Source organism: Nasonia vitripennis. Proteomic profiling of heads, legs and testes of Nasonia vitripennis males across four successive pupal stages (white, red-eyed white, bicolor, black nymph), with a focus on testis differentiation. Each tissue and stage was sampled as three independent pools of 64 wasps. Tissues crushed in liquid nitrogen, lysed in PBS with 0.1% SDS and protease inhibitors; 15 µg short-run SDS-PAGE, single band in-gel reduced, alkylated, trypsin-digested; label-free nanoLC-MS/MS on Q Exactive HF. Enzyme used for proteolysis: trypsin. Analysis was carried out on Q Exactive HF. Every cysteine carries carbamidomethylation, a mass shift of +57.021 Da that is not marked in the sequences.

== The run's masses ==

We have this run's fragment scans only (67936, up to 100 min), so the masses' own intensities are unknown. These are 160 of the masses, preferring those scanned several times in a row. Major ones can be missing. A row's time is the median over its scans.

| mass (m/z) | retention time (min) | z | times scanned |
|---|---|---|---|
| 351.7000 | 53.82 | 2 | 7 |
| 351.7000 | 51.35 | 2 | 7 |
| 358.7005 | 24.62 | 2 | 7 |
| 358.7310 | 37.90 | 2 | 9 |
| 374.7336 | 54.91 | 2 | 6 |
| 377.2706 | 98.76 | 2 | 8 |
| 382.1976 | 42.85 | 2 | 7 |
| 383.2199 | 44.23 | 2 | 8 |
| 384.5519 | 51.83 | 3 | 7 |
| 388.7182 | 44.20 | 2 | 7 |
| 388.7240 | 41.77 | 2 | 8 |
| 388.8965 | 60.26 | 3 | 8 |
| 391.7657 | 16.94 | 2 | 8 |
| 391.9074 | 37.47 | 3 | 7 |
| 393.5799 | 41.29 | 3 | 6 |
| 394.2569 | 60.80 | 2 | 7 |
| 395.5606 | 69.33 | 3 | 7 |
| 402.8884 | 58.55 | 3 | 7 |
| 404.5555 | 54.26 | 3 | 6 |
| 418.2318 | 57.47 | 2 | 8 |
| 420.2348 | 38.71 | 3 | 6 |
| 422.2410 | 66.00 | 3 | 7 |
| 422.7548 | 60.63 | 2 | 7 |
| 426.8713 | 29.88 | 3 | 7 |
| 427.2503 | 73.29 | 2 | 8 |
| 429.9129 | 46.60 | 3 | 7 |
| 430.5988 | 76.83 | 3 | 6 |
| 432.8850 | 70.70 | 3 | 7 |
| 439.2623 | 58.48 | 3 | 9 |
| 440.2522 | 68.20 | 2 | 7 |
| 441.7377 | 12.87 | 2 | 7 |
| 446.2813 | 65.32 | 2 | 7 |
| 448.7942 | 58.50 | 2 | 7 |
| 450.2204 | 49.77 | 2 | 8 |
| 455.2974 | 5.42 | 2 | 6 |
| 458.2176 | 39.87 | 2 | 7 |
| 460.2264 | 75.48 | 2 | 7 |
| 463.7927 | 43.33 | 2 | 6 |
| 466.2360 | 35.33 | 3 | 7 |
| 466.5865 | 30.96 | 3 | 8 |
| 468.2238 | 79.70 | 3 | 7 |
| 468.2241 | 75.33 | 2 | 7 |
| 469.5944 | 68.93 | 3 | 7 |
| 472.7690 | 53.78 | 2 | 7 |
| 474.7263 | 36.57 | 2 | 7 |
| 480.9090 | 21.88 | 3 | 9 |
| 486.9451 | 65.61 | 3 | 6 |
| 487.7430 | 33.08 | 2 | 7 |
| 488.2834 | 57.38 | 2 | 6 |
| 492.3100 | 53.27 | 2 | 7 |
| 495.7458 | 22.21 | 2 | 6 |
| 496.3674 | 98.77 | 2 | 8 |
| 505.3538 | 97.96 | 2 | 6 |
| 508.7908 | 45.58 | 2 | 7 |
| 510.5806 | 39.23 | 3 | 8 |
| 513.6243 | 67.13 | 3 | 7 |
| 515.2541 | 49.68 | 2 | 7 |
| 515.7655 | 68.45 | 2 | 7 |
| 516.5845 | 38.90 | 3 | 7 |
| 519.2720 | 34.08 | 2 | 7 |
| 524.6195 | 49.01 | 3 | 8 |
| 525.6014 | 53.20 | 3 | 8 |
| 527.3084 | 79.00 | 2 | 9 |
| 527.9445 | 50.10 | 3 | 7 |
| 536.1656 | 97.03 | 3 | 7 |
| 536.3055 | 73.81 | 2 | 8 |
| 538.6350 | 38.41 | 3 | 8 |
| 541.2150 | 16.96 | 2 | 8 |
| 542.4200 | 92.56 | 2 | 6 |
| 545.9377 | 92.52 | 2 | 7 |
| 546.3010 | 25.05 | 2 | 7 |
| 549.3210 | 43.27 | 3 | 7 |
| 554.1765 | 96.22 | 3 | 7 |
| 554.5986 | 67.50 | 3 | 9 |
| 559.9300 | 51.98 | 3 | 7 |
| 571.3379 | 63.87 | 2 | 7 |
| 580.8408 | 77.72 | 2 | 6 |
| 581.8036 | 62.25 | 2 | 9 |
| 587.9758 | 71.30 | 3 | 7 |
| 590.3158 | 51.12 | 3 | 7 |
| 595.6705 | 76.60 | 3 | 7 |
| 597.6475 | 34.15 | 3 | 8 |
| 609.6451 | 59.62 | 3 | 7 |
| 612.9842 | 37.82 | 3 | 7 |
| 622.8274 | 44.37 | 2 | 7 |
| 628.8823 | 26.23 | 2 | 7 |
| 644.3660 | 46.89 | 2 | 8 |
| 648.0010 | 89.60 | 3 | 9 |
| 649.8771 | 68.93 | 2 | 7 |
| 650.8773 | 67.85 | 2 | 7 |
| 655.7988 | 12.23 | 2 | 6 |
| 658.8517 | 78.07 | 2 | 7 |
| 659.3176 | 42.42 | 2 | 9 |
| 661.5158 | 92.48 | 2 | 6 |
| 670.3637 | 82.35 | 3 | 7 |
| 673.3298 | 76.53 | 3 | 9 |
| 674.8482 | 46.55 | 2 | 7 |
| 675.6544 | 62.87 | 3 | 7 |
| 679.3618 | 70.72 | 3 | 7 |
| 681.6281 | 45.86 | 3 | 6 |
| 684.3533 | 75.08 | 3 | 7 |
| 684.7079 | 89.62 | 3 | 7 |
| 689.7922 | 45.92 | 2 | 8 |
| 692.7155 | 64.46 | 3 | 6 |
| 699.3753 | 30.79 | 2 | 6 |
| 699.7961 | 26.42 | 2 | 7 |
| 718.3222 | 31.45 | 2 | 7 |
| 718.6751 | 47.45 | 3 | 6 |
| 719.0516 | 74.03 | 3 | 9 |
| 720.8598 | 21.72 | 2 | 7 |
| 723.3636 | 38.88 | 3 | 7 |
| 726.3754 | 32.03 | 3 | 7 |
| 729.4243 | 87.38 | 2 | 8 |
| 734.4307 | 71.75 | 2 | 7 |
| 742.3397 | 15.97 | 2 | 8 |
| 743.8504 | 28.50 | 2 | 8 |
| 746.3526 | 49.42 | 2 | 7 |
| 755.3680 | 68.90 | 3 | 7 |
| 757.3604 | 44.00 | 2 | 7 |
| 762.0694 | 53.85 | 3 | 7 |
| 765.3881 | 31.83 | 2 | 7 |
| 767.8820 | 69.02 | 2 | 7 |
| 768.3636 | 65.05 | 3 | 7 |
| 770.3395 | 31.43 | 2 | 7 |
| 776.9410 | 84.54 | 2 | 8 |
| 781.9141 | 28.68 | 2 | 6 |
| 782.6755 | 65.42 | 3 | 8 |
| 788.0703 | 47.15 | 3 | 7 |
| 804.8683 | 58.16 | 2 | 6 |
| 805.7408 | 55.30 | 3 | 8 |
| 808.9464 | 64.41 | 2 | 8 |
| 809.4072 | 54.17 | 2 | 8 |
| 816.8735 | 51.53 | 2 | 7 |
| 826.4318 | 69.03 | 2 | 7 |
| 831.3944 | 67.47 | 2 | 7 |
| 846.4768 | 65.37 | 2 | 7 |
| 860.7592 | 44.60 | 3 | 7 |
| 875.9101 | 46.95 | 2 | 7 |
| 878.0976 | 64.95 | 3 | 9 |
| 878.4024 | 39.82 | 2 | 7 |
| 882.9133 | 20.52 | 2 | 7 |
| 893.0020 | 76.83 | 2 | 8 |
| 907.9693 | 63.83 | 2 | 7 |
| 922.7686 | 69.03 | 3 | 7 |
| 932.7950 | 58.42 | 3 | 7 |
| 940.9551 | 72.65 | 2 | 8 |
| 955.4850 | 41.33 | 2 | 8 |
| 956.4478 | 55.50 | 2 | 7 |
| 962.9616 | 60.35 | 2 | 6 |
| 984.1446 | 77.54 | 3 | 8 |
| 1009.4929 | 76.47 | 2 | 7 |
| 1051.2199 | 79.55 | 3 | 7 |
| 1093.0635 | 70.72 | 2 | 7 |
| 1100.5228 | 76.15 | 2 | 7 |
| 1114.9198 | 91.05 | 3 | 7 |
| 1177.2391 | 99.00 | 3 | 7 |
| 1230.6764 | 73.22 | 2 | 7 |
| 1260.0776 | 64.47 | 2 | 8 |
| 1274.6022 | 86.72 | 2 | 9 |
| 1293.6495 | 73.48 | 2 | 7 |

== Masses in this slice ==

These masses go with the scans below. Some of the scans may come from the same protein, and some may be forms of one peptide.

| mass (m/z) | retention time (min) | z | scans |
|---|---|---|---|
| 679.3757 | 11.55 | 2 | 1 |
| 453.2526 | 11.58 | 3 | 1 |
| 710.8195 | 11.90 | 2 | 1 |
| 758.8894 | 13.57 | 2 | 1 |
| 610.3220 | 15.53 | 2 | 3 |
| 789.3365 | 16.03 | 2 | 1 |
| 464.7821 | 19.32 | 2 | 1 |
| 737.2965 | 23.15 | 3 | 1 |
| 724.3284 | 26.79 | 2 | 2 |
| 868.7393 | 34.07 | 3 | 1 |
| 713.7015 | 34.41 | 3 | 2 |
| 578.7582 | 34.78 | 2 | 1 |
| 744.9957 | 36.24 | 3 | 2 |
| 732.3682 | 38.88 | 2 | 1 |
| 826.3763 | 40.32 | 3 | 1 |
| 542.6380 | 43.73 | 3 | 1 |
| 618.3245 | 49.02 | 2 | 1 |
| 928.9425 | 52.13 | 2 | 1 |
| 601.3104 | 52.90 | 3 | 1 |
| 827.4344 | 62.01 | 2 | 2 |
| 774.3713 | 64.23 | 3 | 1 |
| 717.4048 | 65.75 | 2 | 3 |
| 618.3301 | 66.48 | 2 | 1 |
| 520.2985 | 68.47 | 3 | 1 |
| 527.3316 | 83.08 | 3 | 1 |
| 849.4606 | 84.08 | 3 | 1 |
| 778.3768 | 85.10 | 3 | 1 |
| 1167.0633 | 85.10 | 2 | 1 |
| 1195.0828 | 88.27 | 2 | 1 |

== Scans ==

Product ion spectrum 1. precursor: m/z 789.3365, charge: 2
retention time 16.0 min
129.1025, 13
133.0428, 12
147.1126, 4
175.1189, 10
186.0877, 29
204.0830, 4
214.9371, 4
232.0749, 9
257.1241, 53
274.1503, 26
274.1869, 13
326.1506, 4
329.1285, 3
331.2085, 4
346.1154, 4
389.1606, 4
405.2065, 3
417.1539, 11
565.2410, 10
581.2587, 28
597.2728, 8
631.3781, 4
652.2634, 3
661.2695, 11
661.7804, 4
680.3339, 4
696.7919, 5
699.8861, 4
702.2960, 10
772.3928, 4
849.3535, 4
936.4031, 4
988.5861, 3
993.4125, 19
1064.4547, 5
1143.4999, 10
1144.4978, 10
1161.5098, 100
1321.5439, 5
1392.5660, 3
Putative peptide: ANACPAGSFHCSNGK
Certainty: 99%
Alternative assignments: -
Assignments:
| m/z | ion |
|---|---|
| 1161.5098 | y11+ |
| 257.1241 | b3+ |
| 186.0877 | b2+ |
| 581.2587 | y11++ |
| 993.4125 | y9+ |
| 129.1025 | y1-H2O+ |
| 133.0428 | C(cam) immonium |
| 417.1539 | b4+ |
| 661.2695 | y12++ |
| 702.2960 | y6+ |
| 565.2410 | y5+ |
| 1144.4978 | y11-NH3+ |
| 1143.4999 | y11-H2O+ |
| 232.0749 | int AC |
| 597.2728 | int PAGSFH |
| 1064.4547 | y10+ |
| 1321.5439 | y12+ |
| 696.7919 | y13++ |
| 389.1606 | a4+ |
| 147.1126 | y1+ |
| 849.3535 | y7+ |
| 346.1154 | int NAC |
| 936.4031 | y8+ |
| 405.2065 | y4+ |
| 652.2634 | y12-H2O++ |
| 1392.5660 | y13+ |
| 329.1285 | int ACP |

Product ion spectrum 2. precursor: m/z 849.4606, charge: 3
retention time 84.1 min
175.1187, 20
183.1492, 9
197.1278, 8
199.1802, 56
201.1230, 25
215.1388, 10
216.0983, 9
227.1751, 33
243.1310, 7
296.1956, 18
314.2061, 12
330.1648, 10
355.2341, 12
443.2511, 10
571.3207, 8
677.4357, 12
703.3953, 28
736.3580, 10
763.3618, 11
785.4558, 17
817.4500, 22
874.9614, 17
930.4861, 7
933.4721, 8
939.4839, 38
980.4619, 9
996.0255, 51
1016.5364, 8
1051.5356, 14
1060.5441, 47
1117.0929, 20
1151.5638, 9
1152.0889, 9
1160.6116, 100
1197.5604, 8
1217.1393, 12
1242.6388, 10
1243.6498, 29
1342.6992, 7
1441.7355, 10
Putative peptide: ILSLEIEDLDLETNRDYILIR
Certainty: 99%
Alternative assignments: -
Assignments:
| m/z | ion |
|---|---|
| 1160.6116 | y19++ |
| 199.1802 | a2+ |
| 996.0255 | y16++ |
| 1060.5441 | y17++ |
| 939.4839 | y15++ |
| 227.1751 | b2+ |
| 703.3953 | y11++ |
| 201.1230 | int LS |
| 817.4500 | y13++ |
| 1117.0929 | y18++ |
| 175.1187 | y1+ |
| 296.1956 | b3-H2O+ |
| 874.9614 | y14++ |
| 1051.5356 | y17-H2O++ |
| 314.2061 | b3+ |
| 677.4357 | y5+ |
| 1217.1393 | y20++ |
| 330.1648 | int SLE |
| 443.2511 | int LSLE |
| 1152.0889 | y19-NH3++ |
| 216.0983 | int TN |
| 930.4861 | y15-H2O++ |

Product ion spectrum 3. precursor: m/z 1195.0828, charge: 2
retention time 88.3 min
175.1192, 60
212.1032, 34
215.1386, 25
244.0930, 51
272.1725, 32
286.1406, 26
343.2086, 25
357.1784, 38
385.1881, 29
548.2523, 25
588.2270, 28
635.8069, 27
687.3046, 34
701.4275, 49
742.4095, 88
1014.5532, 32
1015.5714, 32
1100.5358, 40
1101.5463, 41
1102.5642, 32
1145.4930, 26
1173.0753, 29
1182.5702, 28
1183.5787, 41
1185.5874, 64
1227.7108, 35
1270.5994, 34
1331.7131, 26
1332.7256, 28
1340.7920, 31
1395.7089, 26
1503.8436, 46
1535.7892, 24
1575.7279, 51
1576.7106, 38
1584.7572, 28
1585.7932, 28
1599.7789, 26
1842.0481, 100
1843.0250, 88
Putative peptide: TNTLESAAGM(+15.99)LVSQYAGFWAPR isolated at M+3
Certainty: 25%
Alternative assignments: LSSIGLEGGGAAGGDVASGPRSSSGSR, probability 25%
The fragments do not clearly separate these candidates.
Assignments under the best match:
| m/z | ion |
|---|---|
| 175.1192 | y1+ |
| 1183.5787 | y10+ isotope |
| 272.1725 | y2+ |
| 1182.5702 | y10+ |
| 343.2086 | y3+ |

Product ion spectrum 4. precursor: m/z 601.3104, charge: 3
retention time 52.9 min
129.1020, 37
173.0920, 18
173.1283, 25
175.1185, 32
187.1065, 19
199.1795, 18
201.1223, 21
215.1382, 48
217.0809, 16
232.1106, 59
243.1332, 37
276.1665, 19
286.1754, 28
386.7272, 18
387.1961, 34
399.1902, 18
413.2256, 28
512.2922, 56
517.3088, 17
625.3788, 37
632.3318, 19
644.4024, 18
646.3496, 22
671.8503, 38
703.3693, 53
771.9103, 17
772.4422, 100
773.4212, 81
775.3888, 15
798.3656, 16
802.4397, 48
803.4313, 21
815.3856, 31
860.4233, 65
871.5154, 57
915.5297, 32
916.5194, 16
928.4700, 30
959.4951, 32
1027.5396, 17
Putative peptide: CVSLPDDKNEGLSVIR
Certainty: 90%
Alternative assignments: -
Assignments:
| m/z | ion |
|---|---|
| 232.1106 | a2+ |
| 671.8503 | y12++ |
| 175.1185 | y1+ |
| 644.4024 | y6+ |
| 771.9103 | y14++ |

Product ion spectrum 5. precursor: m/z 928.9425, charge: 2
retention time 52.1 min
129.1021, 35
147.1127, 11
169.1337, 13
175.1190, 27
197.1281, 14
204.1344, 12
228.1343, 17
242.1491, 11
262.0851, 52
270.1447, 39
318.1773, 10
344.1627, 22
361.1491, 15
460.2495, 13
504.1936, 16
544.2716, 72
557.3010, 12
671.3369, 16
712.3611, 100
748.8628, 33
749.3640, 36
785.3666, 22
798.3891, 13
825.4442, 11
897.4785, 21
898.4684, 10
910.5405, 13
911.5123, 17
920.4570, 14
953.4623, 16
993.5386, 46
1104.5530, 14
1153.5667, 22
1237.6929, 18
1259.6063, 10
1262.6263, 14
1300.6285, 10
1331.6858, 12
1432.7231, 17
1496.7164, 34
Putative peptide: TCVPVM(+15.99)CPALPAPENGK
Certainty: 99%
Alternative assignments: -
Assignments:
| m/z | ion |
|---|---|
| 712.3611 | y7+ |
| 544.2716 | y5+ |
| 262.0851 | b2+ |
| 993.5386 | y10+ |
| 749.3640 | y14++ isotope |
| 129.1021 | y1-H2O+ |
| 1496.7164 | y14+ |
| 748.8628 | y14++ |
| 344.1627 | int PVM(+15.99) |
| 1153.5667 | y11+ |
| 1432.7231 | y14-CH4SO+ |
| 504.1936 | int PVM(+15.99)C |
| 361.1491 | b3+ |
| 197.1281 | int VP |
| 798.3891 | y15++ |
| 169.1337 | int VP-CO |
| 204.1344 | y2+ |
| 147.1127 | y1+ |
| 825.4442 | y8+ |
| 318.1773 | y3+ |

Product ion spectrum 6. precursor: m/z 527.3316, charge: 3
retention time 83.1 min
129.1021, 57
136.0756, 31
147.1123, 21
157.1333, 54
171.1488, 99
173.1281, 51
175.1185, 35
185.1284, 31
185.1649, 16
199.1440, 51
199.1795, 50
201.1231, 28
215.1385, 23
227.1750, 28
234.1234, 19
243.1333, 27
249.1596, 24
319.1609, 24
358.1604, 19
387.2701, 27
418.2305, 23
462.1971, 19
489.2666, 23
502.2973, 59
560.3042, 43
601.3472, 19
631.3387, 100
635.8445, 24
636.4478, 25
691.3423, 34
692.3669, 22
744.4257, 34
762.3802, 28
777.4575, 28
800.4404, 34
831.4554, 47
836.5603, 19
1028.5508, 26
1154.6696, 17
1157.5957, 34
Putative peptide: ALLKPLLSLEDLVR
Certainty: 99%
Alternative assignments: -
Assignments:
| m/z | ion |
|---|---|
| 631.3387 | y5+ |
| 502.2973 | y4+ |
| 157.1333 | a2+ |
| 831.4554 | y7+ |
| 175.1185 | y1+ |
| 744.4257 | y6+ |
| 185.1284 | b2+ |
| 387.2701 | y3+ |
| 636.4478 | b6+ |
| 358.1604 | int LED |
| 836.5603 | b8+ |
| 1154.6696 | y10+ |
Looks chimeric with: NFAEIEIAMAAVGDK (3+), giving y1+ 147.1123, y3+ 319.1609, y4+ 418.2305, b4+ 462.1971, y5+ 489.2666, y6+ 560.3042, y7+ 691.3423, y8+ 762.3802

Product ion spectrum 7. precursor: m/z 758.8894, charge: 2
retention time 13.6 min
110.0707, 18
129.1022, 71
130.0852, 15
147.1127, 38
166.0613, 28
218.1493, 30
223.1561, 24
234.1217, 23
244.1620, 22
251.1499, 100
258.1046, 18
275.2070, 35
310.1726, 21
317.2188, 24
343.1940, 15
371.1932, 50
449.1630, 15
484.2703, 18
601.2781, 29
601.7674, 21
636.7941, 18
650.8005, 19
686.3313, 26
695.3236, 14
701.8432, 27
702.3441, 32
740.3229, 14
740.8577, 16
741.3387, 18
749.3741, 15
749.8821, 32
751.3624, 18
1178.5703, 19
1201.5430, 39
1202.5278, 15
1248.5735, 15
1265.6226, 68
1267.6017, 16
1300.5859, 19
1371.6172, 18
Putative peptide: LHSGNGFTSNTRPK isolated at M+1
Certainty: 90%
Alternative assignments: -
Assignments:
| m/z | ion |
|---|---|
| 251.1499 | b2+ |
| 129.1022 | y1-H2O+ |
| 1265.6226 | y12+ |
| 147.1127 | y1+ |
| 749.8821 | p-H2O++ isotope |
| 702.3441 | y13++ isotope |
| 701.8432 | y13++ |
| 223.1561 | a2+ |
| 244.1620 | y2+ |
| 110.0707 | H immonium |
| 749.3741 | p-H2O++ |
| 130.0852 | y1-NH3+ |
| 695.3236 | b7-H2O+ |

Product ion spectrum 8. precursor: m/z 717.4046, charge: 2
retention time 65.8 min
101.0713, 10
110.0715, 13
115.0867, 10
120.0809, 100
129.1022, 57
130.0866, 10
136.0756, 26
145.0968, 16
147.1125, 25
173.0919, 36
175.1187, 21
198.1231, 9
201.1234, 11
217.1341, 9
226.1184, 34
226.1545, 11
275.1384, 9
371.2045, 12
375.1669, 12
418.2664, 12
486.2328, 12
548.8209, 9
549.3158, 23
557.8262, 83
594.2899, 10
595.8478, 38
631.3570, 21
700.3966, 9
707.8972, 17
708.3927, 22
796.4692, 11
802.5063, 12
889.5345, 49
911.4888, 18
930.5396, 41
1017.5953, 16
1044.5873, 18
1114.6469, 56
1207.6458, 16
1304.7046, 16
Putative peptide: TAFPQSATLVTGLK
Certainty: 99%
Alternative assignments: -
Assignments:
| m/z | ion |
|---|---|
| 120.0809 | F immonium |
| 557.8262 | y11++ |
| 129.1022 | y1-H2O+ |
| 1114.6469 | y11+ |
| 889.5345 | y9+ |
| 173.0919 | b2+ |
| 226.1184 | int PQ |
| 147.1125 | y1+ |
| 549.3158 | y11-NH3++ |
| 708.3927 | p-H2O++ |
| 631.3570 | y12++ |
| 145.0968 | a2+ |
| 1017.5953 | y10+ |
| 418.2664 | y4+ |
| 802.5063 | y8+ |
| 201.1234 | int VT |
| 101.0713 | Q immonium |
| 130.0866 | y1-NH3+ |
| 198.1231 | int PQ-CO |
| 548.8209 | y11-H2O++ |

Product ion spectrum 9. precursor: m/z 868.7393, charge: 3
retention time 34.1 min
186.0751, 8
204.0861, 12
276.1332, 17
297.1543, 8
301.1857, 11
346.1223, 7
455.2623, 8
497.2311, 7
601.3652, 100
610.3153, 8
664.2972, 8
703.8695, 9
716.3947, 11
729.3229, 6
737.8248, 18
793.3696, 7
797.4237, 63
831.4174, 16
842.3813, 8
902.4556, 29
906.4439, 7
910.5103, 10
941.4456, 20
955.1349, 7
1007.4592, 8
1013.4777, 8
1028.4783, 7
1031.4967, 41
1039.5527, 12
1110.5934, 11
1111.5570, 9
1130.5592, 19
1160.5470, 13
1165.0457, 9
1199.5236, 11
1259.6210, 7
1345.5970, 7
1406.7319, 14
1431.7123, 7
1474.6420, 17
Putative peptide: FQSDIHNVSTSEEVEADDPGTAKK
Certainty: 99%
Alternative assignments: -
Assignments:
| m/z | ion |
|---|---|
| 601.3652 | y6+ |
| 1031.4967 | y10+ |
| 902.4556 | y9+ |
| 941.4456 | b8+ |
| 1130.5592 | y11+ |
| 737.8248 | b13++ |
| 276.1332 | b2+ |
| 1474.6420 | b13+ |
| 831.4174 | y8+ |
| 716.3947 | y7+ |
| 1199.5236 | b11-NH3+ |
| 301.1857 | y6++ |
| 1165.0457 | y22++ |
| 1013.4777 | y10-H2O+ |
| 1007.4592 | y19++ |
| 455.2623 | int PGTAK |
| 664.2972 | b12-H2O++ |
| 842.3813 | b7+ |
| 1028.4783 | b9+ |
| 1345.5970 | b12+ |
| 1259.6210 | y12+ |
| 346.1223 | int SEE |

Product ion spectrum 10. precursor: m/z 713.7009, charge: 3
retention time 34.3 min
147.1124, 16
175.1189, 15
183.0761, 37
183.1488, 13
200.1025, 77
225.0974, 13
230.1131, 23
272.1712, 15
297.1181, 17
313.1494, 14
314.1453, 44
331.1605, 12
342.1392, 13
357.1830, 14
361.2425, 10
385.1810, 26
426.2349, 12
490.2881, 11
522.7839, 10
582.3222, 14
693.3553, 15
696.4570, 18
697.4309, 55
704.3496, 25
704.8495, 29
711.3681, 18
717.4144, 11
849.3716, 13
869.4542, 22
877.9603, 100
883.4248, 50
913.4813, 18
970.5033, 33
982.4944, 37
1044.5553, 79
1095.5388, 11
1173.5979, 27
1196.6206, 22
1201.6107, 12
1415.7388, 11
Putative peptide: AQNAPIENKEPTEQVETIK
Certainty: 99%
Alternative assignments: -
Assignments:
| m/z | ion |
|---|---|
| 877.9603 | y15++ |
| 1044.5553 | y9+ |
| 200.1025 | b2+ |
| 314.1453 | b3+ |
| 183.0761 | b2-NH3+ |
| 970.5033 | y17++ |
| 1173.5979 | y10+ |
| 385.1810 | b4+ |
| 869.4542 | y15-NH3++ |
| 711.3681 | int PIENKE |
| 913.4813 | y16++ |
| 297.1181 | b3-NH3+ |
| 147.1124 | y1+ |
| 582.3222 | int PIENK |
| 1095.5388 | b10+ |
| 717.4144 | y6+ |
| 1415.7388 | y12+ |
| 490.2881 | y4+ |
| 361.2425 | y3+ |
| 522.7839 | y9++ |

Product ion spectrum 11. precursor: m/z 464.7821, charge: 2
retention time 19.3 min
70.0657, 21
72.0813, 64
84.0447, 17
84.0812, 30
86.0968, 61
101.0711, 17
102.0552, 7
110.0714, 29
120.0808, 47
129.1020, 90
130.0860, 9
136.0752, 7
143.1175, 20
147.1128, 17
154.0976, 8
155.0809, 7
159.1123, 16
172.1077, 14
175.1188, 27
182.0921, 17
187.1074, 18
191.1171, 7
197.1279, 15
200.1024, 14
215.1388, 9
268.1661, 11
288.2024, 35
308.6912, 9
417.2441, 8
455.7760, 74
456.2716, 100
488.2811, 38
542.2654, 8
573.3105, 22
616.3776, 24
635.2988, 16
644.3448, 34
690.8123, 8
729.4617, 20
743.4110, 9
Putative peptide: QALKAELR
Certainty: 99%
Alternative assignments: -
Assignments:
| m/z | ion |
|---|---|
| 456.2716 | p-NH3++ |
| 455.7760 | p-H2O++ |
| 86.0968 | L/I immonium |
| 488.2811 | y4+ |
| 288.2024 | y2+ |
| 84.0812 | K-NH3 immonium |
| 175.1188 | y1+ |
| 616.3776 | y5+ |
| 729.4617 | y6+ |
| 101.0711 | a1+ |
| 182.0921 | b2-H2O+ |
| 84.0447 | E-H2O immonium |
| 200.1024 | b2+ |
| 172.1077 | a2+ |
| 308.6912 | y5++ |
| 417.2441 | y3+ |
| 102.0552 | E immonium |

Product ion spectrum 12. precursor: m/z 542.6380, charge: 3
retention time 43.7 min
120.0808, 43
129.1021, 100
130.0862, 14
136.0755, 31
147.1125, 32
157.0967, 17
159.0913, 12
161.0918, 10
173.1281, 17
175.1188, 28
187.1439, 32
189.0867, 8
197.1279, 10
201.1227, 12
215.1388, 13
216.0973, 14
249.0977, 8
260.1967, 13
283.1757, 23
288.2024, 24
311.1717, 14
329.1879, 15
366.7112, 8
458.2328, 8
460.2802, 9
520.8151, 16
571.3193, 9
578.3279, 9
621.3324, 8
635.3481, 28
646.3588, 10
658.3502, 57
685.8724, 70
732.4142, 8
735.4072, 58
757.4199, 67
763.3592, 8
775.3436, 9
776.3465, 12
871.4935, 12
Putative peptide: GVVTNDIVGRPTEIR
Certainty: 99%
Alternative assignments: -
Assignments:
| m/z | ion |
|---|---|
| 129.1021 | a2+ |
| 685.8724 | y12++ |
| 735.4072 | y13++ |
| 175.1188 | y1+ |
| 635.3481 | y11++ |
| 288.2024 | y2+ |
| 157.0967 | b2+ |
| 520.8151 | y9++ |
| 578.3279 | y10++ |
Looks chimeric with: GGTIVSIEGPR (2+), giving b3+ 216.0973, y4+ 458.2328, y5+ 571.3193, y6+ 658.3502, y7+ 757.4199

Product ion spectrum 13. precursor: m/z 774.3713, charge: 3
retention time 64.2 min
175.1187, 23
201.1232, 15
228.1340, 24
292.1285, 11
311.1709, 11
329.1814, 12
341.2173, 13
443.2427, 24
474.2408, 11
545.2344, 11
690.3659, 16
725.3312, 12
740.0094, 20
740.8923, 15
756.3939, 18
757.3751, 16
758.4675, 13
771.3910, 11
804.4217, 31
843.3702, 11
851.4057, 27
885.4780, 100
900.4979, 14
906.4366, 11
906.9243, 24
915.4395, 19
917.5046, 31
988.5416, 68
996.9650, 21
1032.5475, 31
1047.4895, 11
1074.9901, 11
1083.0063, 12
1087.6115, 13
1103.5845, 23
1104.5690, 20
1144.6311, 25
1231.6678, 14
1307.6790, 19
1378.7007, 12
Putative peptide: GVATYQCYAGFAFPTGRPTEK
Certainty: 99%
Alternative assignments: -
Assignments:
| m/z | ion |
|---|---|
| 885.4780 | y8+ |
| 1032.5475 | y9+ |
| 851.4057 | y15++ |
| 443.2427 | y8++ |
| 228.1340 | b3+ |
| 906.9243 | y16-NH3++ |
| 1103.5845 | y10+ |
| 996.9650 | y17++ |
| 1307.6790 | y12+ |
| 915.4395 | y16++ |
| 329.1814 | b4+ |
| 1378.7007 | y13+ |
| 1083.0063 | y19++ |
| 906.4366 | y16-H2O++ |
| 292.1285 | int YQ |
| 771.3910 | y14++ |
| 311.1709 | b4-H2O+ |
| 1047.4895 | y18++ |

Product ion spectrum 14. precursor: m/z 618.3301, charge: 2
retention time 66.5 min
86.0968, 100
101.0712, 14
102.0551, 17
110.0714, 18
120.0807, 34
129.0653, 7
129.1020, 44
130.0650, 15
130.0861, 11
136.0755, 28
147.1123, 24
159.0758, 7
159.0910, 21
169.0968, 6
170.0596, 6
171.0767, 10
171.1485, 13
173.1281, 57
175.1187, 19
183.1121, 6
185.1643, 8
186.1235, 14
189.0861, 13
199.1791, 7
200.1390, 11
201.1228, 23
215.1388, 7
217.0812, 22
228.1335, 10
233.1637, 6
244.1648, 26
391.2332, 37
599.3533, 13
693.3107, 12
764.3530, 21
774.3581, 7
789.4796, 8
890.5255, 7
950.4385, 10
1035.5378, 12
Putative peptide: TDETSVLVPFK
Certainty: 99%
Alternative assignments: -
Assignments:
| m/z | ion |
|---|---|
| 86.0968 | L/I immonium |
| 129.1020 | y1-H2O+ |
| 391.2332 | y3+ |
| 120.0807 | F immonium |
| 147.1123 | y1+ |
| 217.0812 | b2+ |
| 102.0551 | E immonium |
| 189.0861 | a2+ |
| 130.0861 | y1-NH3+ |
| 789.4796 | y7+ |
| 890.5255 | y8+ |

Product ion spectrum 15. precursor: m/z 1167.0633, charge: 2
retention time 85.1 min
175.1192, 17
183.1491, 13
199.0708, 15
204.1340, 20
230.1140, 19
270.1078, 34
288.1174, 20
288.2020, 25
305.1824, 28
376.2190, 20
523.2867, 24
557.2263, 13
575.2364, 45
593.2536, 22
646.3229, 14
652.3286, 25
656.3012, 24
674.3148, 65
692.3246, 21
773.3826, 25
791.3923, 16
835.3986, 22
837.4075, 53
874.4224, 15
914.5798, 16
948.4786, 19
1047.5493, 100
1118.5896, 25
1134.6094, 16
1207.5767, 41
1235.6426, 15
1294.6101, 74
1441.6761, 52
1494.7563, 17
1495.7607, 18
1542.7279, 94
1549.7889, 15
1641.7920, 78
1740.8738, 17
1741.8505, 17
Putative peptide: DTAFGTVVTFSCPLGQEFATGK
Certainty: 99%
Alternative assignments: -
Assignments:
| m/z | ion |
|---|---|
| 1047.5493 | y10+ |
| 1542.7279 | y14+ |
| 1641.7920 | y15+ |
| 1294.6101 | y12+ |
| 674.3148 | b7-H2O+ |
| 837.4075 | y8+ |
| 1441.6761 | y13+ |
| 1207.5767 | y11+ |
| 270.1078 | b3-H2O+ |
| 305.1824 | y3+ |
| 652.3286 | y6+ |
| 773.3826 | b8-H2O+ |
| 523.2867 | y5+ |
| 593.2536 | b6+ |
| 692.3246 | b7+ |
| 376.2190 | y4+ |
| 288.1174 | b3+ |
| 204.1340 | y2+ |
| 230.1140 | int ATG |
| 1740.8738 | y16+ |
| 791.3923 | b8+ |
| 874.4224 | b9-H2O+ |
| 199.0708 | b2-H2O+ |

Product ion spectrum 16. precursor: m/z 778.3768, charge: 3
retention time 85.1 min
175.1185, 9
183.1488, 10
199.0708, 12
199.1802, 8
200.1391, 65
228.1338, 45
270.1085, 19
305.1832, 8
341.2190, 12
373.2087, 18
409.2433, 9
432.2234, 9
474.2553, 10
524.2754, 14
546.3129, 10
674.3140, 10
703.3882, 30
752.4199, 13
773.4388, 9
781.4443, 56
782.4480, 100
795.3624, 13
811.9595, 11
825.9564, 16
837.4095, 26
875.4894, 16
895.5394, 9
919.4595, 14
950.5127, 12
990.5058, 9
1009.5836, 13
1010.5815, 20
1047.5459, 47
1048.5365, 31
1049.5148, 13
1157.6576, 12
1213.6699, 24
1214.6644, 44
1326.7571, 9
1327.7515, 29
The same neutral mass as scan 15, in a different charge state and at about the same time. The peaks in common include scan 15's y3+, y8+ and y10+.
Putative peptide: DTAFGTVVTFSCPLGQEFATGK
Certainty: 60%
Alternative assignments: -
Assignments:
| m/z | ion |
|---|---|
| 1047.5459 | y10+ |
| 837.4095 | y8+ |
| 270.1085 | b3-H2O+ |
| 524.2754 | y10++ |
| 199.0708 | b2-H2O+ |
| 674.3140 | b7-H2O+ |
| 305.1832 | y3+ |
Looks chimeric with: NILGFNIPPLTPEK (2+), giving b2+ 228.1338, b3+ 341.2190, y3+ 373.2087, y4+ 474.2553, y7+ 781.4443

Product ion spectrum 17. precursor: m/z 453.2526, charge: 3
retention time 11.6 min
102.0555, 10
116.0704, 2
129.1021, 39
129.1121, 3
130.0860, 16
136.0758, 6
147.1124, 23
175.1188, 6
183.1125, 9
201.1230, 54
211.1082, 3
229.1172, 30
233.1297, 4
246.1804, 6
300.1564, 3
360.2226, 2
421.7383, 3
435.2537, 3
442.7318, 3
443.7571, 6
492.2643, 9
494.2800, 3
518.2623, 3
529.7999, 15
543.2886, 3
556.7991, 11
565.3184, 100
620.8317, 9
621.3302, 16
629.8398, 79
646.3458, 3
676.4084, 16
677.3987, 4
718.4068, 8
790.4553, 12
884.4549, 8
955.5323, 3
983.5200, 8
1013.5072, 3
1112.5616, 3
Putative peptide: VEAAKRDEVNVK
Certainty: 99%
Alternative assignments: -
Assignments:
| m/z | ion |
|---|---|
| 565.3184 | y10++ |
| 629.8398 | y11++ |
| 201.1230 | a2+ |
| 129.1021 | y1-H2O+ |
| 229.1172 | b2+ |
| 147.1124 | y1+ |
| 621.3302 | y11-NH3++ |
| 130.0860 | y1-NH3+ |
| 529.7999 | y9++ |
| 102.0555 | E immonium |
| 620.8317 | y11-H2O++ |
| 246.1804 | y2+ |
| 1112.5616 | b10+ |
| 494.2800 | y8++ |
| 211.1082 | b2-H2O+ |
| 129.1121 | R immonium |
| 300.1564 | b3+ |
| 360.2226 | y3+ |

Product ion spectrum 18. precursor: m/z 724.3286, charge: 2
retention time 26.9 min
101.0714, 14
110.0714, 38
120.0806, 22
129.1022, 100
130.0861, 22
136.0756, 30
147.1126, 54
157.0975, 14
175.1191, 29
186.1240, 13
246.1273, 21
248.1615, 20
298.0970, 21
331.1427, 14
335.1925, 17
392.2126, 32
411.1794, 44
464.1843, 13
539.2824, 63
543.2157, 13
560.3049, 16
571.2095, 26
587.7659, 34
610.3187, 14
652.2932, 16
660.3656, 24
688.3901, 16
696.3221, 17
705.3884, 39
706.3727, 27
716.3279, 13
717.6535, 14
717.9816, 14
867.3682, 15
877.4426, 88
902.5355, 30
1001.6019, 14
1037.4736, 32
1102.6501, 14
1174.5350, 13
Putative peptide: CLHCPAGTFAGEK
Certainty: 90%
Alternative assignments: -
Assignments:
| m/z | ion |
|---|---|
| 129.1022 | y1-H2O+ |
| 877.4426 | y9+ |
| 147.1126 | y1+ |
| 411.1794 | b3+ |
| 110.0714 | H immonium |
| 587.7659 | y11++ |
| 1037.4736 | y10+ |
| 571.2095 | b4+ |
| 130.0861 | y1-NH3+ |
| 120.0806 | F immonium |
| 246.1273 | a2+ |
| 1174.5350 | y11+ |
| 543.2157 | a4+ |

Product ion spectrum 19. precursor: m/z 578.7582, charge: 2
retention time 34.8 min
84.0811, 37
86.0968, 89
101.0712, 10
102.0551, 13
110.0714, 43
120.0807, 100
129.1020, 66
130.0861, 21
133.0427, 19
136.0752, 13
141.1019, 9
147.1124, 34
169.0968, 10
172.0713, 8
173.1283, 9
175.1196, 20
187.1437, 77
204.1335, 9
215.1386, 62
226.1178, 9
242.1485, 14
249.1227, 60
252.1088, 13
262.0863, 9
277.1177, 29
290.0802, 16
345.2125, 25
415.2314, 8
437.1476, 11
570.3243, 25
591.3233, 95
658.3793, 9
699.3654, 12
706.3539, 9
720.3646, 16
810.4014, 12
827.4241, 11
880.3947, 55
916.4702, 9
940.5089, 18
Putative peptide: FECEPGYVR
Certainty: 99%
Alternative assignments: -
Assignments:
| m/z | ion |
|---|---|
| 120.0807 | F immonium |
| 591.3233 | y5+ |
| 249.1227 | a2+ |
| 880.3947 | y7+ |
| 277.1177 | b2+ |
| 175.1196 | y1+ |
| 133.0427 | C(cam) immonium |
| 720.3646 | y6+ |
| 102.0551 | E immonium |
| 136.0752 | Y immonium |
| 437.1476 | b3+ |
Looks chimeric with: TLLQEPQPTK (2+), giving y1+ 147.1124, b2+ 215.1386, y3+ 345.2125, y5+ 570.3243, y6+ 699.3654, y7+ 827.4241, y8+ 940.5089

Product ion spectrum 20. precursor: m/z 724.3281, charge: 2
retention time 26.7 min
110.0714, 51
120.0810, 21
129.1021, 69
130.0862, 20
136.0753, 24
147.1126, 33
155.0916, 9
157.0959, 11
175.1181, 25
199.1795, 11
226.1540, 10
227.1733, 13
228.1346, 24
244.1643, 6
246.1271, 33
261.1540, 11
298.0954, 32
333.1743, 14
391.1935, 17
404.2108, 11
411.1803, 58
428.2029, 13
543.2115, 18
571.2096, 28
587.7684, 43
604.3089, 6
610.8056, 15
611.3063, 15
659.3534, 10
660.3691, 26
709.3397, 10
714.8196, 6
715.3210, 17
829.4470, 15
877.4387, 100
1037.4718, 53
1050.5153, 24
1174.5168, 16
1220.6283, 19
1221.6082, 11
The same precursor as scan 18 and at about the same time. Shared peaks include scan 18's b3+, b4+, y1+, y9+, y10+, y11+ and y11++.
Putative peptide: CLHCPAGTFAGEK
Certainty: 99%
Alternative assignments: -
Assignments:
| m/z | ion |
|---|---|
| 877.4387 | y9+ |
| 129.1021 | y1-H2O+ |
| 411.1803 | b3+ |
| 1037.4718 | y10+ |
| 110.0714 | H immonium |
| 587.7684 | y11++ |
| 147.1126 | y1+ |
| 246.1271 | a2+ |
| 298.0954 | int HC |
| 571.2096 | b4+ |
| 120.0810 | F immonium |
| 130.0862 | y1-NH3+ |
| 543.2115 | a4+ |
| 715.3210 | p-H2O++ |
| 1174.5168 | y11+ |
| 333.1743 | y3+ |
| 404.2108 | y4+ |
| 709.3397 | y7+ |

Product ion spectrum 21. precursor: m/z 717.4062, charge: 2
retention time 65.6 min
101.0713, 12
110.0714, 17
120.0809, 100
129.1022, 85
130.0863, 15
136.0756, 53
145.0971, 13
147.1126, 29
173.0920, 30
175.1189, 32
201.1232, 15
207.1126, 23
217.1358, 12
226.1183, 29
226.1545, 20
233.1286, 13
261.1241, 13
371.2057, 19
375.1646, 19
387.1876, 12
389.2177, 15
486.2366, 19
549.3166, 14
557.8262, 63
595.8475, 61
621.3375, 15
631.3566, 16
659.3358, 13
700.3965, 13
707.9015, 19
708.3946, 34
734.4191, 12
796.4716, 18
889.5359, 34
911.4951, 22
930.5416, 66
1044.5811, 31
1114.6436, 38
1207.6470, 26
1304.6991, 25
Putative peptide: KPYNPVLGEIFR isolated at M+1
Certainty: 90%
Alternative assignments: -
Assignments:
| m/z | ion |
|---|---|
| 120.0809 | F immonium |
| 930.5416 | y8+ |
| 136.0756 | Y immonium |
| 175.1189 | y1+ |
| 1044.5811 | y9+ |
| 1207.6470 | y10+ |
| 1304.6991 | y11+ |
| 226.1545 | b2+ |
| 707.9015 | p-H2O++ |
| 371.2057 | b3-H2O+ |
| 486.2366 | b4-NH3+ |
| 375.1646 | int PYN |
| 389.2177 | b3+ |
| 621.3375 | y5+ |
| 261.1241 | int PY |
| 233.1286 | int PY-CO |
| 734.4191 | y6+ |

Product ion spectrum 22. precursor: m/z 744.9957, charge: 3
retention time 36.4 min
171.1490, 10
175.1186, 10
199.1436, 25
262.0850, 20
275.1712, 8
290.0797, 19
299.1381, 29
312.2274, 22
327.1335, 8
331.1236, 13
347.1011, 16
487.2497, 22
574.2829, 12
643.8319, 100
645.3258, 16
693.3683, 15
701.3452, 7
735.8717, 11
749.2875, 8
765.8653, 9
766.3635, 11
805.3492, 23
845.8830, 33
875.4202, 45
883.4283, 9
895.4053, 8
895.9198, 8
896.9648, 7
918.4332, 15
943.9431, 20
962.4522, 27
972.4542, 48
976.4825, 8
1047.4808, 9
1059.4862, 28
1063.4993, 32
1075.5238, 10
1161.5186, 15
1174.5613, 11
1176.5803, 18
Putative peptide: CEGPVCEDPGRPADGYQVAR
Certainty: 99%
Alternative assignments: -
Assignments:
| m/z | ion |
|---|---|
| 643.8319 | y12++ |
| 972.4542 | y18++ |
| 845.8830 | y15++ |
| 943.9431 | y17++ |
| 262.0850 | a2+ |
| 290.0797 | b2+ |
| 347.1011 | b3+ |
| 693.3683 | y6+ |
| 766.3635 | y14++ isotope |
| 175.1186 | y1+ |
| 765.8653 | y14++ |
| 976.4825 | y9+ |
| 701.3452 | y13++ |

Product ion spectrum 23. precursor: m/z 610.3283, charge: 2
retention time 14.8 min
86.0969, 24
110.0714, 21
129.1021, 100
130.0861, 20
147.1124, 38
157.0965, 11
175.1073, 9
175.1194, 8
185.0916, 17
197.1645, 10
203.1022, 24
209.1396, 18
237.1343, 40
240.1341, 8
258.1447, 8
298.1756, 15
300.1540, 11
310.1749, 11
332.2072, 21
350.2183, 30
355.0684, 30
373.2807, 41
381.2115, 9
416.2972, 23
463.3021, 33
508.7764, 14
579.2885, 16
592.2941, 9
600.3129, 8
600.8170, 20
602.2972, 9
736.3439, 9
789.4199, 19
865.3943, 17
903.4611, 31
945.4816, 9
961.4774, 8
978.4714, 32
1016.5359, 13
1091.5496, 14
Putative peptide: KLLEESSSAQK
Certainty: 99%
Alternative assignments: -
Assignments:
| m/z | ion |
|---|---|
| 129.1021 | y1-H2O+ |
| 147.1124 | y1+ |
| 978.4714 | y9+ |
| 86.0969 | L/I immonium |
| 130.0861 | y1-NH3+ |
| 865.3943 | y8+ |
| 298.1756 | b5-H2O++ |
| 1091.5496 | y10+ |
| 736.3439 | y7+ |
| 945.4816 | b9+ |
| 258.1447 | y2-NH3+ |

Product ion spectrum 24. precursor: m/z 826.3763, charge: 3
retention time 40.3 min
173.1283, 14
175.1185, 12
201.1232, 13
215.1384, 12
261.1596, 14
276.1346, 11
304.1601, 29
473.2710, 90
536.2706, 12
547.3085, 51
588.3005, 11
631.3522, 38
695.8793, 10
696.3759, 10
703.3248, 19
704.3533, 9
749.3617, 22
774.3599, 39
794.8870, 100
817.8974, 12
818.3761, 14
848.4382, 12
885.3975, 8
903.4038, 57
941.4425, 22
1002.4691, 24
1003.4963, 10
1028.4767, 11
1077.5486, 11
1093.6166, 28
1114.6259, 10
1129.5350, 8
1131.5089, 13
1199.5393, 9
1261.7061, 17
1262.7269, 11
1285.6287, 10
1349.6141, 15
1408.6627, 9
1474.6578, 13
Putative peptide: FQSDIHNVSTSEEVEADDPGTAK isolated at M+1
Certainty: 99%
Alternative assignments: -
Assignments:
| m/z | ion |
|---|---|
| 473.2710 | y5+ |
| 903.4038 | y9+ |
| 774.3599 | y8+ |
| 1002.4691 | y10+ |
| 941.4425 | b8+ |
| 703.3248 | y7+ |
| 1131.5089 | y11+ |
| 1474.6578 | b13+ |
| 201.1232 | y2-NH3+ |
| 588.3005 | y6+ |
| 276.1346 | b2+ |
| 1028.4767 | b9+ |
| 1199.5393 | b11-NH3+ |
| 1129.5350 | b10+ |
| 885.3975 | y9-H2O+ |

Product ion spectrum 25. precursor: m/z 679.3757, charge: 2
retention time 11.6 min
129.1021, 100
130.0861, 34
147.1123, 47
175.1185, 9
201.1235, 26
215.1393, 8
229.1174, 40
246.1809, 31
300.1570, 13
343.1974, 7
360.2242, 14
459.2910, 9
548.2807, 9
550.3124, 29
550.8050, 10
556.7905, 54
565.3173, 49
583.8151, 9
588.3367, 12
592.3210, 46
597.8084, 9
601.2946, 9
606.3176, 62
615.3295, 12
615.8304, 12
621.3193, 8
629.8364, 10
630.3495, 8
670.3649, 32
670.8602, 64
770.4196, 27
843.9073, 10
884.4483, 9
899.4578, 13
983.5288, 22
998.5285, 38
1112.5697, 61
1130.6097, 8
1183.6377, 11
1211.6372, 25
The same neutral mass as scan 17, in a different charge state and at about the same time. Recurring here: that scan's b2+, b3+, b10+, y1+, y2+, y3+, y10++ and y11++.
Putative peptide: VEAAKRDEVNVK
Certainty: 99%
Alternative assignments: -
Assignments:
| m/z | ion |
|---|---|
| 129.1021 | y1-H2O+ |
| 670.8602 | p-NH3++ |
| 606.3176 | b11++ |
| 1112.5697 | b10+ |
| 556.7905 | b10++ |
| 565.3173 | y10++ |
| 147.1123 | y1+ |
| 229.1174 | b2+ |
| 998.5285 | b9+ |
| 130.0861 | y1-NH3+ |
| 670.3649 | p-H2O++ |
| 246.1809 | y2+ |
| 770.4196 | b7+ |
| 201.1235 | a2+ |
| 1211.6372 | b11+ |
| 360.2242 | y3+ |
| 300.1570 | b3+ |
| 899.4578 | b8+ |
| 588.3367 | y5+ |
| 1183.6377 | a11+ |
| 629.8364 | y11++ |
| 459.2910 | y4+ |
| 597.8084 | b11-NH3++ |
| 548.2807 | b10-NH3++ |
| 621.3193 | y11-NH3++ |
| 343.1974 | y3-NH3+ |

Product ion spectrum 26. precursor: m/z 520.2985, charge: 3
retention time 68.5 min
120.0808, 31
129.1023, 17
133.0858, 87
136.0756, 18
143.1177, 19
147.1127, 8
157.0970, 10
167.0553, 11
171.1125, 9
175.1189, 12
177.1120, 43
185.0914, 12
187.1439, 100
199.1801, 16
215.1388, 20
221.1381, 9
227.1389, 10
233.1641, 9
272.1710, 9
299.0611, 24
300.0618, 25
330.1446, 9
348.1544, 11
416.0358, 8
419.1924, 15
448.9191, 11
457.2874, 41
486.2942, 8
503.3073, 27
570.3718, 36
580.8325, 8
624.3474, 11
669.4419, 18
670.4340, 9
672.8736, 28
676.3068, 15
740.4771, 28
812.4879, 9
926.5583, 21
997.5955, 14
Putative peptide: TLPSYAWAVLGKPR
Certainty: 99%
Alternative assignments: -
Assignments:
| m/z | ion |
|---|---|
| 187.1439 | a2+ |
| 457.2874 | y4+ |
| 570.3718 | y5+ |
| 740.4771 | y7+ |
| 672.8736 | y12++ |
| 926.5583 | y8+ |
| 215.1388 | b2+ |
| 143.1177 | int AV-CO |
| 669.4419 | y6+ |
| 136.0756 | Y immonium |
| 676.3068 | int PSYAWA |
| 419.1924 | int PSYA |
| 997.5955 | y9+ |
| 185.0914 | int PS |
| 175.1189 | y1+ |
| 624.3474 | y11++ |
| 348.1544 | int PSY |
| 448.9191 | y12+++ |
| 157.0970 | int PS-CO |
| 171.1125 | int AV |
| 272.1710 | y2+ |
| 330.1446 | int PSY-H2O |
| 580.8325 | y10++ |

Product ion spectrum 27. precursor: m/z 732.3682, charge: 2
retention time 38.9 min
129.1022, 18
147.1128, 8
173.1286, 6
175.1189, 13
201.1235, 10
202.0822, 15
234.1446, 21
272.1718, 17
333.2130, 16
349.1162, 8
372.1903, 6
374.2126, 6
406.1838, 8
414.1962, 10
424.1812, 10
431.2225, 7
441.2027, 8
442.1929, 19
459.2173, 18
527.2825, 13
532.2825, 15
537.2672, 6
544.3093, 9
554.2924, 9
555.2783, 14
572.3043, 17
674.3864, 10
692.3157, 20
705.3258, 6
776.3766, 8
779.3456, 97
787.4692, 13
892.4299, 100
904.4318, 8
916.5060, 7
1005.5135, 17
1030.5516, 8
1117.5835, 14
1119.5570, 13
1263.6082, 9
Putative peptide: LSGSNIISCGTAQR
Certainty: 99%
Alternative assignments: -
Assignments:
| m/z | ion |
|---|---|
| 892.4299 | y8+ |
| 779.3456 | y7+ |
| 692.3157 | y6+ |
| 442.1929 | b5-NH3+ |
| 459.2173 | b5+ |
| 1005.5135 | y9+ |
| 572.3043 | b6+ |
| 532.2825 | y5+ |
| 555.2783 | b6-NH3+ |
| 175.1189 | y1+ |
| 1119.5570 | y10+ |
| 201.1235 | b2+ |
| 544.3093 | a6+ |
| 554.2924 | b6-H2O+ |
| 1263.6082 | y12+ |
| 431.2225 | a5+ |
| 173.1286 | a2+ |
| 374.2126 | y3+ |
| 372.1903 | int GSNI |
Looks chimeric with: SGGM(+15.99)SNELNNIVSK (2+), giving y1+ 147.1128, b3+ 202.0822, y2+ 234.1446, y3+ 333.2130, b4+ 349.1162, y6+ 674.3864, y7+ 787.4692, y8+ 916.5060, y9+ 1030.5516, y10+ 1117.5835

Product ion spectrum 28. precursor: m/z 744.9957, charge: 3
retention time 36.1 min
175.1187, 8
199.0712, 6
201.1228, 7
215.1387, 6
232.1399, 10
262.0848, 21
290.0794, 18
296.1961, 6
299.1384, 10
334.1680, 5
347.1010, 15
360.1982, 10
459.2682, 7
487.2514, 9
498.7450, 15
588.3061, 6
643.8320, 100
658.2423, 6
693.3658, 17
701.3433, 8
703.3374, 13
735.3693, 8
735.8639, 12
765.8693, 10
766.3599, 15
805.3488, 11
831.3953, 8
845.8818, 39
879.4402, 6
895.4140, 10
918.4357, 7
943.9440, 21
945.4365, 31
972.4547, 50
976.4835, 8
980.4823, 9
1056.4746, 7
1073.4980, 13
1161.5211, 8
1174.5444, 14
Same precursor as scan 22 and at about the same time. Recurring here: scan 22's y6+, y9+, y12++, y13++, y14++, y15++, y17++ and y18++.
Putative peptide: CEGPVCEDPGRPADGYQVAR
Certainty: 99%
Alternative assignments: -
Assignments:
| m/z | ion |
|---|---|
| 643.8320 | y12++ |
| 972.4547 | y18++ |
| 845.8818 | y15++ |
| 262.0848 | a2+ |
| 943.9440 | y17++ |
| 290.0794 | b2+ |
| 693.3658 | y6+ |
| 347.1010 | b3+ |
| 895.4140 | y16++ |
| 765.8693 | y14++ |
| 976.4835 | y9+ |
| 175.1187 | y1+ |
| 701.3433 | y13++ |

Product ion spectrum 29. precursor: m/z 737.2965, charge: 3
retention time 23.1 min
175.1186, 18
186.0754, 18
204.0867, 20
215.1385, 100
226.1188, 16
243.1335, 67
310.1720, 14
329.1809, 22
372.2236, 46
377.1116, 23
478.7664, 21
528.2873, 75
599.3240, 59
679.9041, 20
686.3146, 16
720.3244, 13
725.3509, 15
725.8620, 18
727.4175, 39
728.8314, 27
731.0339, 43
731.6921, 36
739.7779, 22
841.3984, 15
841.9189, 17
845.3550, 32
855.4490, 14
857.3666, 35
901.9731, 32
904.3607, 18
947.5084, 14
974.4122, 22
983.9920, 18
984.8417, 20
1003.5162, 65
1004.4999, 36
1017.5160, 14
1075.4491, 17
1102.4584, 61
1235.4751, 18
Putative peptide: LECTDINECAM(+15.99)GNGGCHQK
Certainty: 90%
Alternative assignments: -
Assignments:
| m/z | ion |
|---|---|
| 215.1385 | a2+ |
| 243.1335 | b2+ |
| 857.3666 | y8+ |
| 377.1116 | int CTD |
| 739.7779 | y13++ |
| 904.3607 | y16++ |
| 1235.4751 | y11+ |
| 1075.4491 | y10+ |
| 686.3146 | y6+ |

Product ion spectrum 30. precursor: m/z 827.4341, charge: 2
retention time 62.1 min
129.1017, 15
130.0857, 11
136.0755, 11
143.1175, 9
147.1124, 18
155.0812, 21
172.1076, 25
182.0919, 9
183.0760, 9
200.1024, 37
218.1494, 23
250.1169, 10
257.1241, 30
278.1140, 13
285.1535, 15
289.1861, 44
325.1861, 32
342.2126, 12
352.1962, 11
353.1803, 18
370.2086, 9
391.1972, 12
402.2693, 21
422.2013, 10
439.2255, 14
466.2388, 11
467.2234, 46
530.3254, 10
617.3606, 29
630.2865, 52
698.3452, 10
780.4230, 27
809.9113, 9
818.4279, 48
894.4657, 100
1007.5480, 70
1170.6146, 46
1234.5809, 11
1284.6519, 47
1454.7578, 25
Putative peptide: QAGLNYINYSQIAAK
Certainty: 99%
Alternative assignments: -
Assignments:
| m/z | ion |
|---|---|
| 894.4657 | y8+ |
| 1007.5480 | y9+ |
| 630.2865 | b6-NH3+ |
| 818.4279 | p-H2O++ |
| 1284.6519 | y11+ |
| 1170.6146 | y10+ |
| 467.2234 | b5-NH3+ |
| 289.1861 | y3+ |
| 200.1024 | b2+ |
| 257.1241 | b3+ |
| 617.3606 | y6+ |
| 780.4230 | y7+ |
| 1454.7578 | y13+ |
| 172.1076 | a2+ |
| 218.1494 | y2+ |
| 402.2693 | y4+ |
| 147.1124 | y1+ |
| 353.1803 | b4-NH3+ |
| 129.1017 | y1-H2O+ |
| 285.1535 | int GLN |
| 439.2255 | y8-NH3++ |
| 278.1140 | int NY |
| 391.1972 | int LNY |
| 342.2126 | a4+ |
| 1234.5809 | b11-H2O+ |
| 130.0857 | y1-NH3+ |
| 136.0755 | Y immonium |
| 466.2388 | b5-H2O+ |
| 352.1962 | b4-H2O+ |
| 250.1169 | int NY-CO |
| 530.3254 | y5+ |
| 183.0760 | b2-NH3+ |
| 370.2086 | b4+ |
| 182.0919 | b2-H2O+ |

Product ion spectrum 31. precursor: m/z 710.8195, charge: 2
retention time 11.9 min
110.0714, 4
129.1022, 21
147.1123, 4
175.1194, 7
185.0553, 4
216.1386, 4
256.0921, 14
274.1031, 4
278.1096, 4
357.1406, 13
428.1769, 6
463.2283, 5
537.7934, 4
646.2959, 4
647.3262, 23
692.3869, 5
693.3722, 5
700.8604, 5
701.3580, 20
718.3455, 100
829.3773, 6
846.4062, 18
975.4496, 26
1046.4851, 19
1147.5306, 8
Putative peptide: DSATAEQPGTSNSR
Certainty: 99%
Alternative assignments: -
Assignments:
| m/z | ion |
|---|---|
| 718.3455 | y7+ |
| 975.4496 | y9+ |
| 1046.4851 | y10+ |
| 846.4062 | y8+ |
| 256.0921 | b3-H2O+ |
| 357.1406 | b4-H2O+ |
| 1147.5306 | y11+ |
| 175.1194 | y1+ |
| 428.1769 | b5-H2O+ |
| 829.3773 | y8-NH3+ |
| 463.2283 | y4+ |
| 185.0553 | b2-H2O+ |
| 274.1031 | b3+ |

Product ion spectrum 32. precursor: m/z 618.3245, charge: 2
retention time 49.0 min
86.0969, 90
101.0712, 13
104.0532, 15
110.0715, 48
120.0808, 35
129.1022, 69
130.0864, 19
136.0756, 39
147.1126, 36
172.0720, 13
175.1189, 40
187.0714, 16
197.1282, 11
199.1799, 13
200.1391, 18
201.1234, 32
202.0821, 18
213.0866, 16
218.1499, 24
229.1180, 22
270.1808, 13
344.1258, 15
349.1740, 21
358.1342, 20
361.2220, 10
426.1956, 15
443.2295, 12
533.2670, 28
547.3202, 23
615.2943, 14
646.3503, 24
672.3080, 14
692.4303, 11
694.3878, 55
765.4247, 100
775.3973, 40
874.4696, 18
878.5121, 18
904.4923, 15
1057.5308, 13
Putative peptide: ADGNIAFTTAVR
Certainty: 99%
Alternative assignments: -
Assignments:
| m/z | ion |
|---|---|
| 765.4247 | y7+ |
| 86.0969 | L/I immonium |
| 694.3878 | y6+ |
| 175.1189 | y1+ |
| 120.0808 | F immonium |
| 547.3202 | y5+ |
| 358.1342 | b4+ |
| 878.5121 | y8+ |
| 187.0714 | b2+ |

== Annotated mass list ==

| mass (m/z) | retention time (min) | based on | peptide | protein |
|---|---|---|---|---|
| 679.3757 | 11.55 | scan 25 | VEAAKRDEVNVK | Protein stunted-like (A0A7M6URT4) |
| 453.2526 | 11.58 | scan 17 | VEAAKRDEVNVK | Protein stunted-like (A0A7M6URT4) |
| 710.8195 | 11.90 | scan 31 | DSATAEQPGTSNSR | HTH psq-type domain-containing protein (A0A7M7J4C7) |
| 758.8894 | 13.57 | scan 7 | LHSGNGFTSNTRPK isolated at M+1 | Sushi, von Willebrand factor type A, EGF and pentraxin domain-containing protein 1 (A0A7M7T946) |
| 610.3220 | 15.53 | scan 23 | KLLEESSSAQK | Uncharacterized protein (A0A7M7QIR7) |
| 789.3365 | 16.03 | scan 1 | ANACPAGSFHCSNGK | Sushi, von Willebrand factor type A, EGF and pentraxin domain-containing protein 1 (A0A7M7T946) |
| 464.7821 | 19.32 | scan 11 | QALKAELR | Protein stunted-like (A0A7M6URT4) |
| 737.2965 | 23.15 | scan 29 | LECTDINECAM(+15.99)GNGGCHQK | Sushi, von Willebrand factor type A, EGF and pentraxin domain-containing protein 1 (A0A7M7T946) |
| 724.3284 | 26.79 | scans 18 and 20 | CLHCPAGTFAGEK | Sushi, von Willebrand factor type A, EGF and pentraxin domain-containing protein 1 (A0A7M7T946) |
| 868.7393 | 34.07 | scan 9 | FQSDIHNVSTSEEVEADDPGTAKK | Uncharacterized protein (A0A7M7QIR7) |
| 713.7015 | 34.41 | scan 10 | AQNAPIENKEPTEQVETIK | Uncharacterized protein (A0A7M7QIR7) |
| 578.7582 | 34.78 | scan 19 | FECEPGYVR | Sushi, von Willebrand factor type A, EGF and pentraxin domain-containing protein 1 (A0A7M7T946) |
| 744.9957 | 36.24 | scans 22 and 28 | CEGPVCEDPGRPADGYQVAR | Sushi, von Willebrand factor type A, EGF and pentraxin domain-containing protein 1 (A0A7M7T946) |
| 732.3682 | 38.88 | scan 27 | LSGSNIISCGTAQR | Sushi, von Willebrand factor type A, EGF and pentraxin domain-containing protein 1 (A0A7M7T946) |
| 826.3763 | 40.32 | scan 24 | FQSDIHNVSTSEEVEADDPGTAK isolated at M+1 | Uncharacterized protein (A0A7M7QIR7) |
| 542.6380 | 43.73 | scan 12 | GVVTNDIVGRPTEIR | Sushi, von Willebrand factor type A, EGF and pentraxin domain-containing protein 1 (A0A7M7T946) |
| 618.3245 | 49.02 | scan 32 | ADGNIAFTTAVR | Sushi, von Willebrand factor type A, EGF and pentraxin domain-containing protein 1 (A0A7M7T946) |
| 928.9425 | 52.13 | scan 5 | TCVPVM(+15.99)CPALPAPENGK | Sushi, von Willebrand factor type A, EGF and pentraxin domain-containing protein 1 (A0A7M7T946) |
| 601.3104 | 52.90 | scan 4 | CVSLPDDKNEGLSVIR | Sushi, von Willebrand factor type A, EGF and pentraxin domain-containing protein 1 (A0A7M7T946) |
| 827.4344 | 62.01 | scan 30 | QAGLNYINYSQIAAK | Protein stunted-like (A0A7M6URT4) |
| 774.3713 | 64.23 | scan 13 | GVATYQCYAGFAFPTGRPTEK | Sushi, von Willebrand factor type A, EGF and pentraxin domain-containing protein 1 (A0A7M7T946) |
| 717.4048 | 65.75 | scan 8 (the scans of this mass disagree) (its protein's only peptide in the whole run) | TAFPQSATLVTGLK | Large ribosomal subunit protein mL50 (A0A7M7LMG2) (rests on one peptide) |
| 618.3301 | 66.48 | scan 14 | TDETSVLVPFK | Sushi, von Willebrand factor type A, EGF and pentraxin domain-containing protein 1 (A0A7M7T946) |
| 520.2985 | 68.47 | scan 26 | TLPSYAWAVLGKPR | Sushi, von Willebrand factor type A, EGF and pentraxin domain-containing protein 1 (A0A7M7T946) |
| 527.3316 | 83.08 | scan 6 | ALLKPLLSLEDLVR | HTH psq-type domain-containing protein (A0A7M7J4C7) |
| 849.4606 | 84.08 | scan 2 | ILSLEIEDLDLETNRDYILIR | Sushi, von Willebrand factor type A, EGF and pentraxin domain-containing protein 1 (A0A7M7T946) |
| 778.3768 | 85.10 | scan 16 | DTAFGTVVTFSCPLGQEFATGK (uncertain) | Sushi, von Willebrand factor type A, EGF and pentraxin domain-containing protein 1 (A0A7M7T946), if the peptide is right |
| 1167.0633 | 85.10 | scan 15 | DTAFGTVVTFSCPLGQEFATGK | Sushi, von Willebrand factor type A, EGF and pentraxin domain-containing protein 1 (A0A7M7T946) |
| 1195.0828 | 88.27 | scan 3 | TNTLESAAGM(+15.99)LVSQYAGFWAPR isolated at M+3 (only a guess) | Sushi, von Willebrand factor type A, EGF and pentraxin domain-containing protein 1 (A0A7M7T946), if the peptide is right |

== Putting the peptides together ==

- Scans 1, 2, 4, 5, 7, 12, 13, 14, 15, 18, 19, 20, 22, 26, 27, 28, 29 and 32: 16 peptides of Sushi, von Willebrand factor type A, EGF and pentraxin domain-containing protein 1 (A0A7M7T946). These scans cover residues 161-175, 357-377, 498-511, 559-580, 627-647, 694-702, 762-775, 894-905, 973-991, 1038-1054, 1104-1130, 1239-1258, 1358-1372, 1849-1861 and 2687-2700 of its 3567 residues. Scans 3 and 16 may belong here too.
- Scans 6 and 31: 2 peptides of HTH psq-type domain-containing protein (A0A7M7J4C7). These scans cover residues 673-686 and 1170-1183 of its 1484 residues.
- Scans 9, 10, 23 and 24: 4 peptides of Uncharacterized protein (A0A7M7QIR7). These scans cover residues 128-146, 434-444 and 480-503 of its 508 residues.
- Scans 11, 17, 25 and 30: 3 peptides of Protein stunted-like (100116621, A0A7M6URT4). These scans cover residues 6-20 and 24-43 of its 57 residues.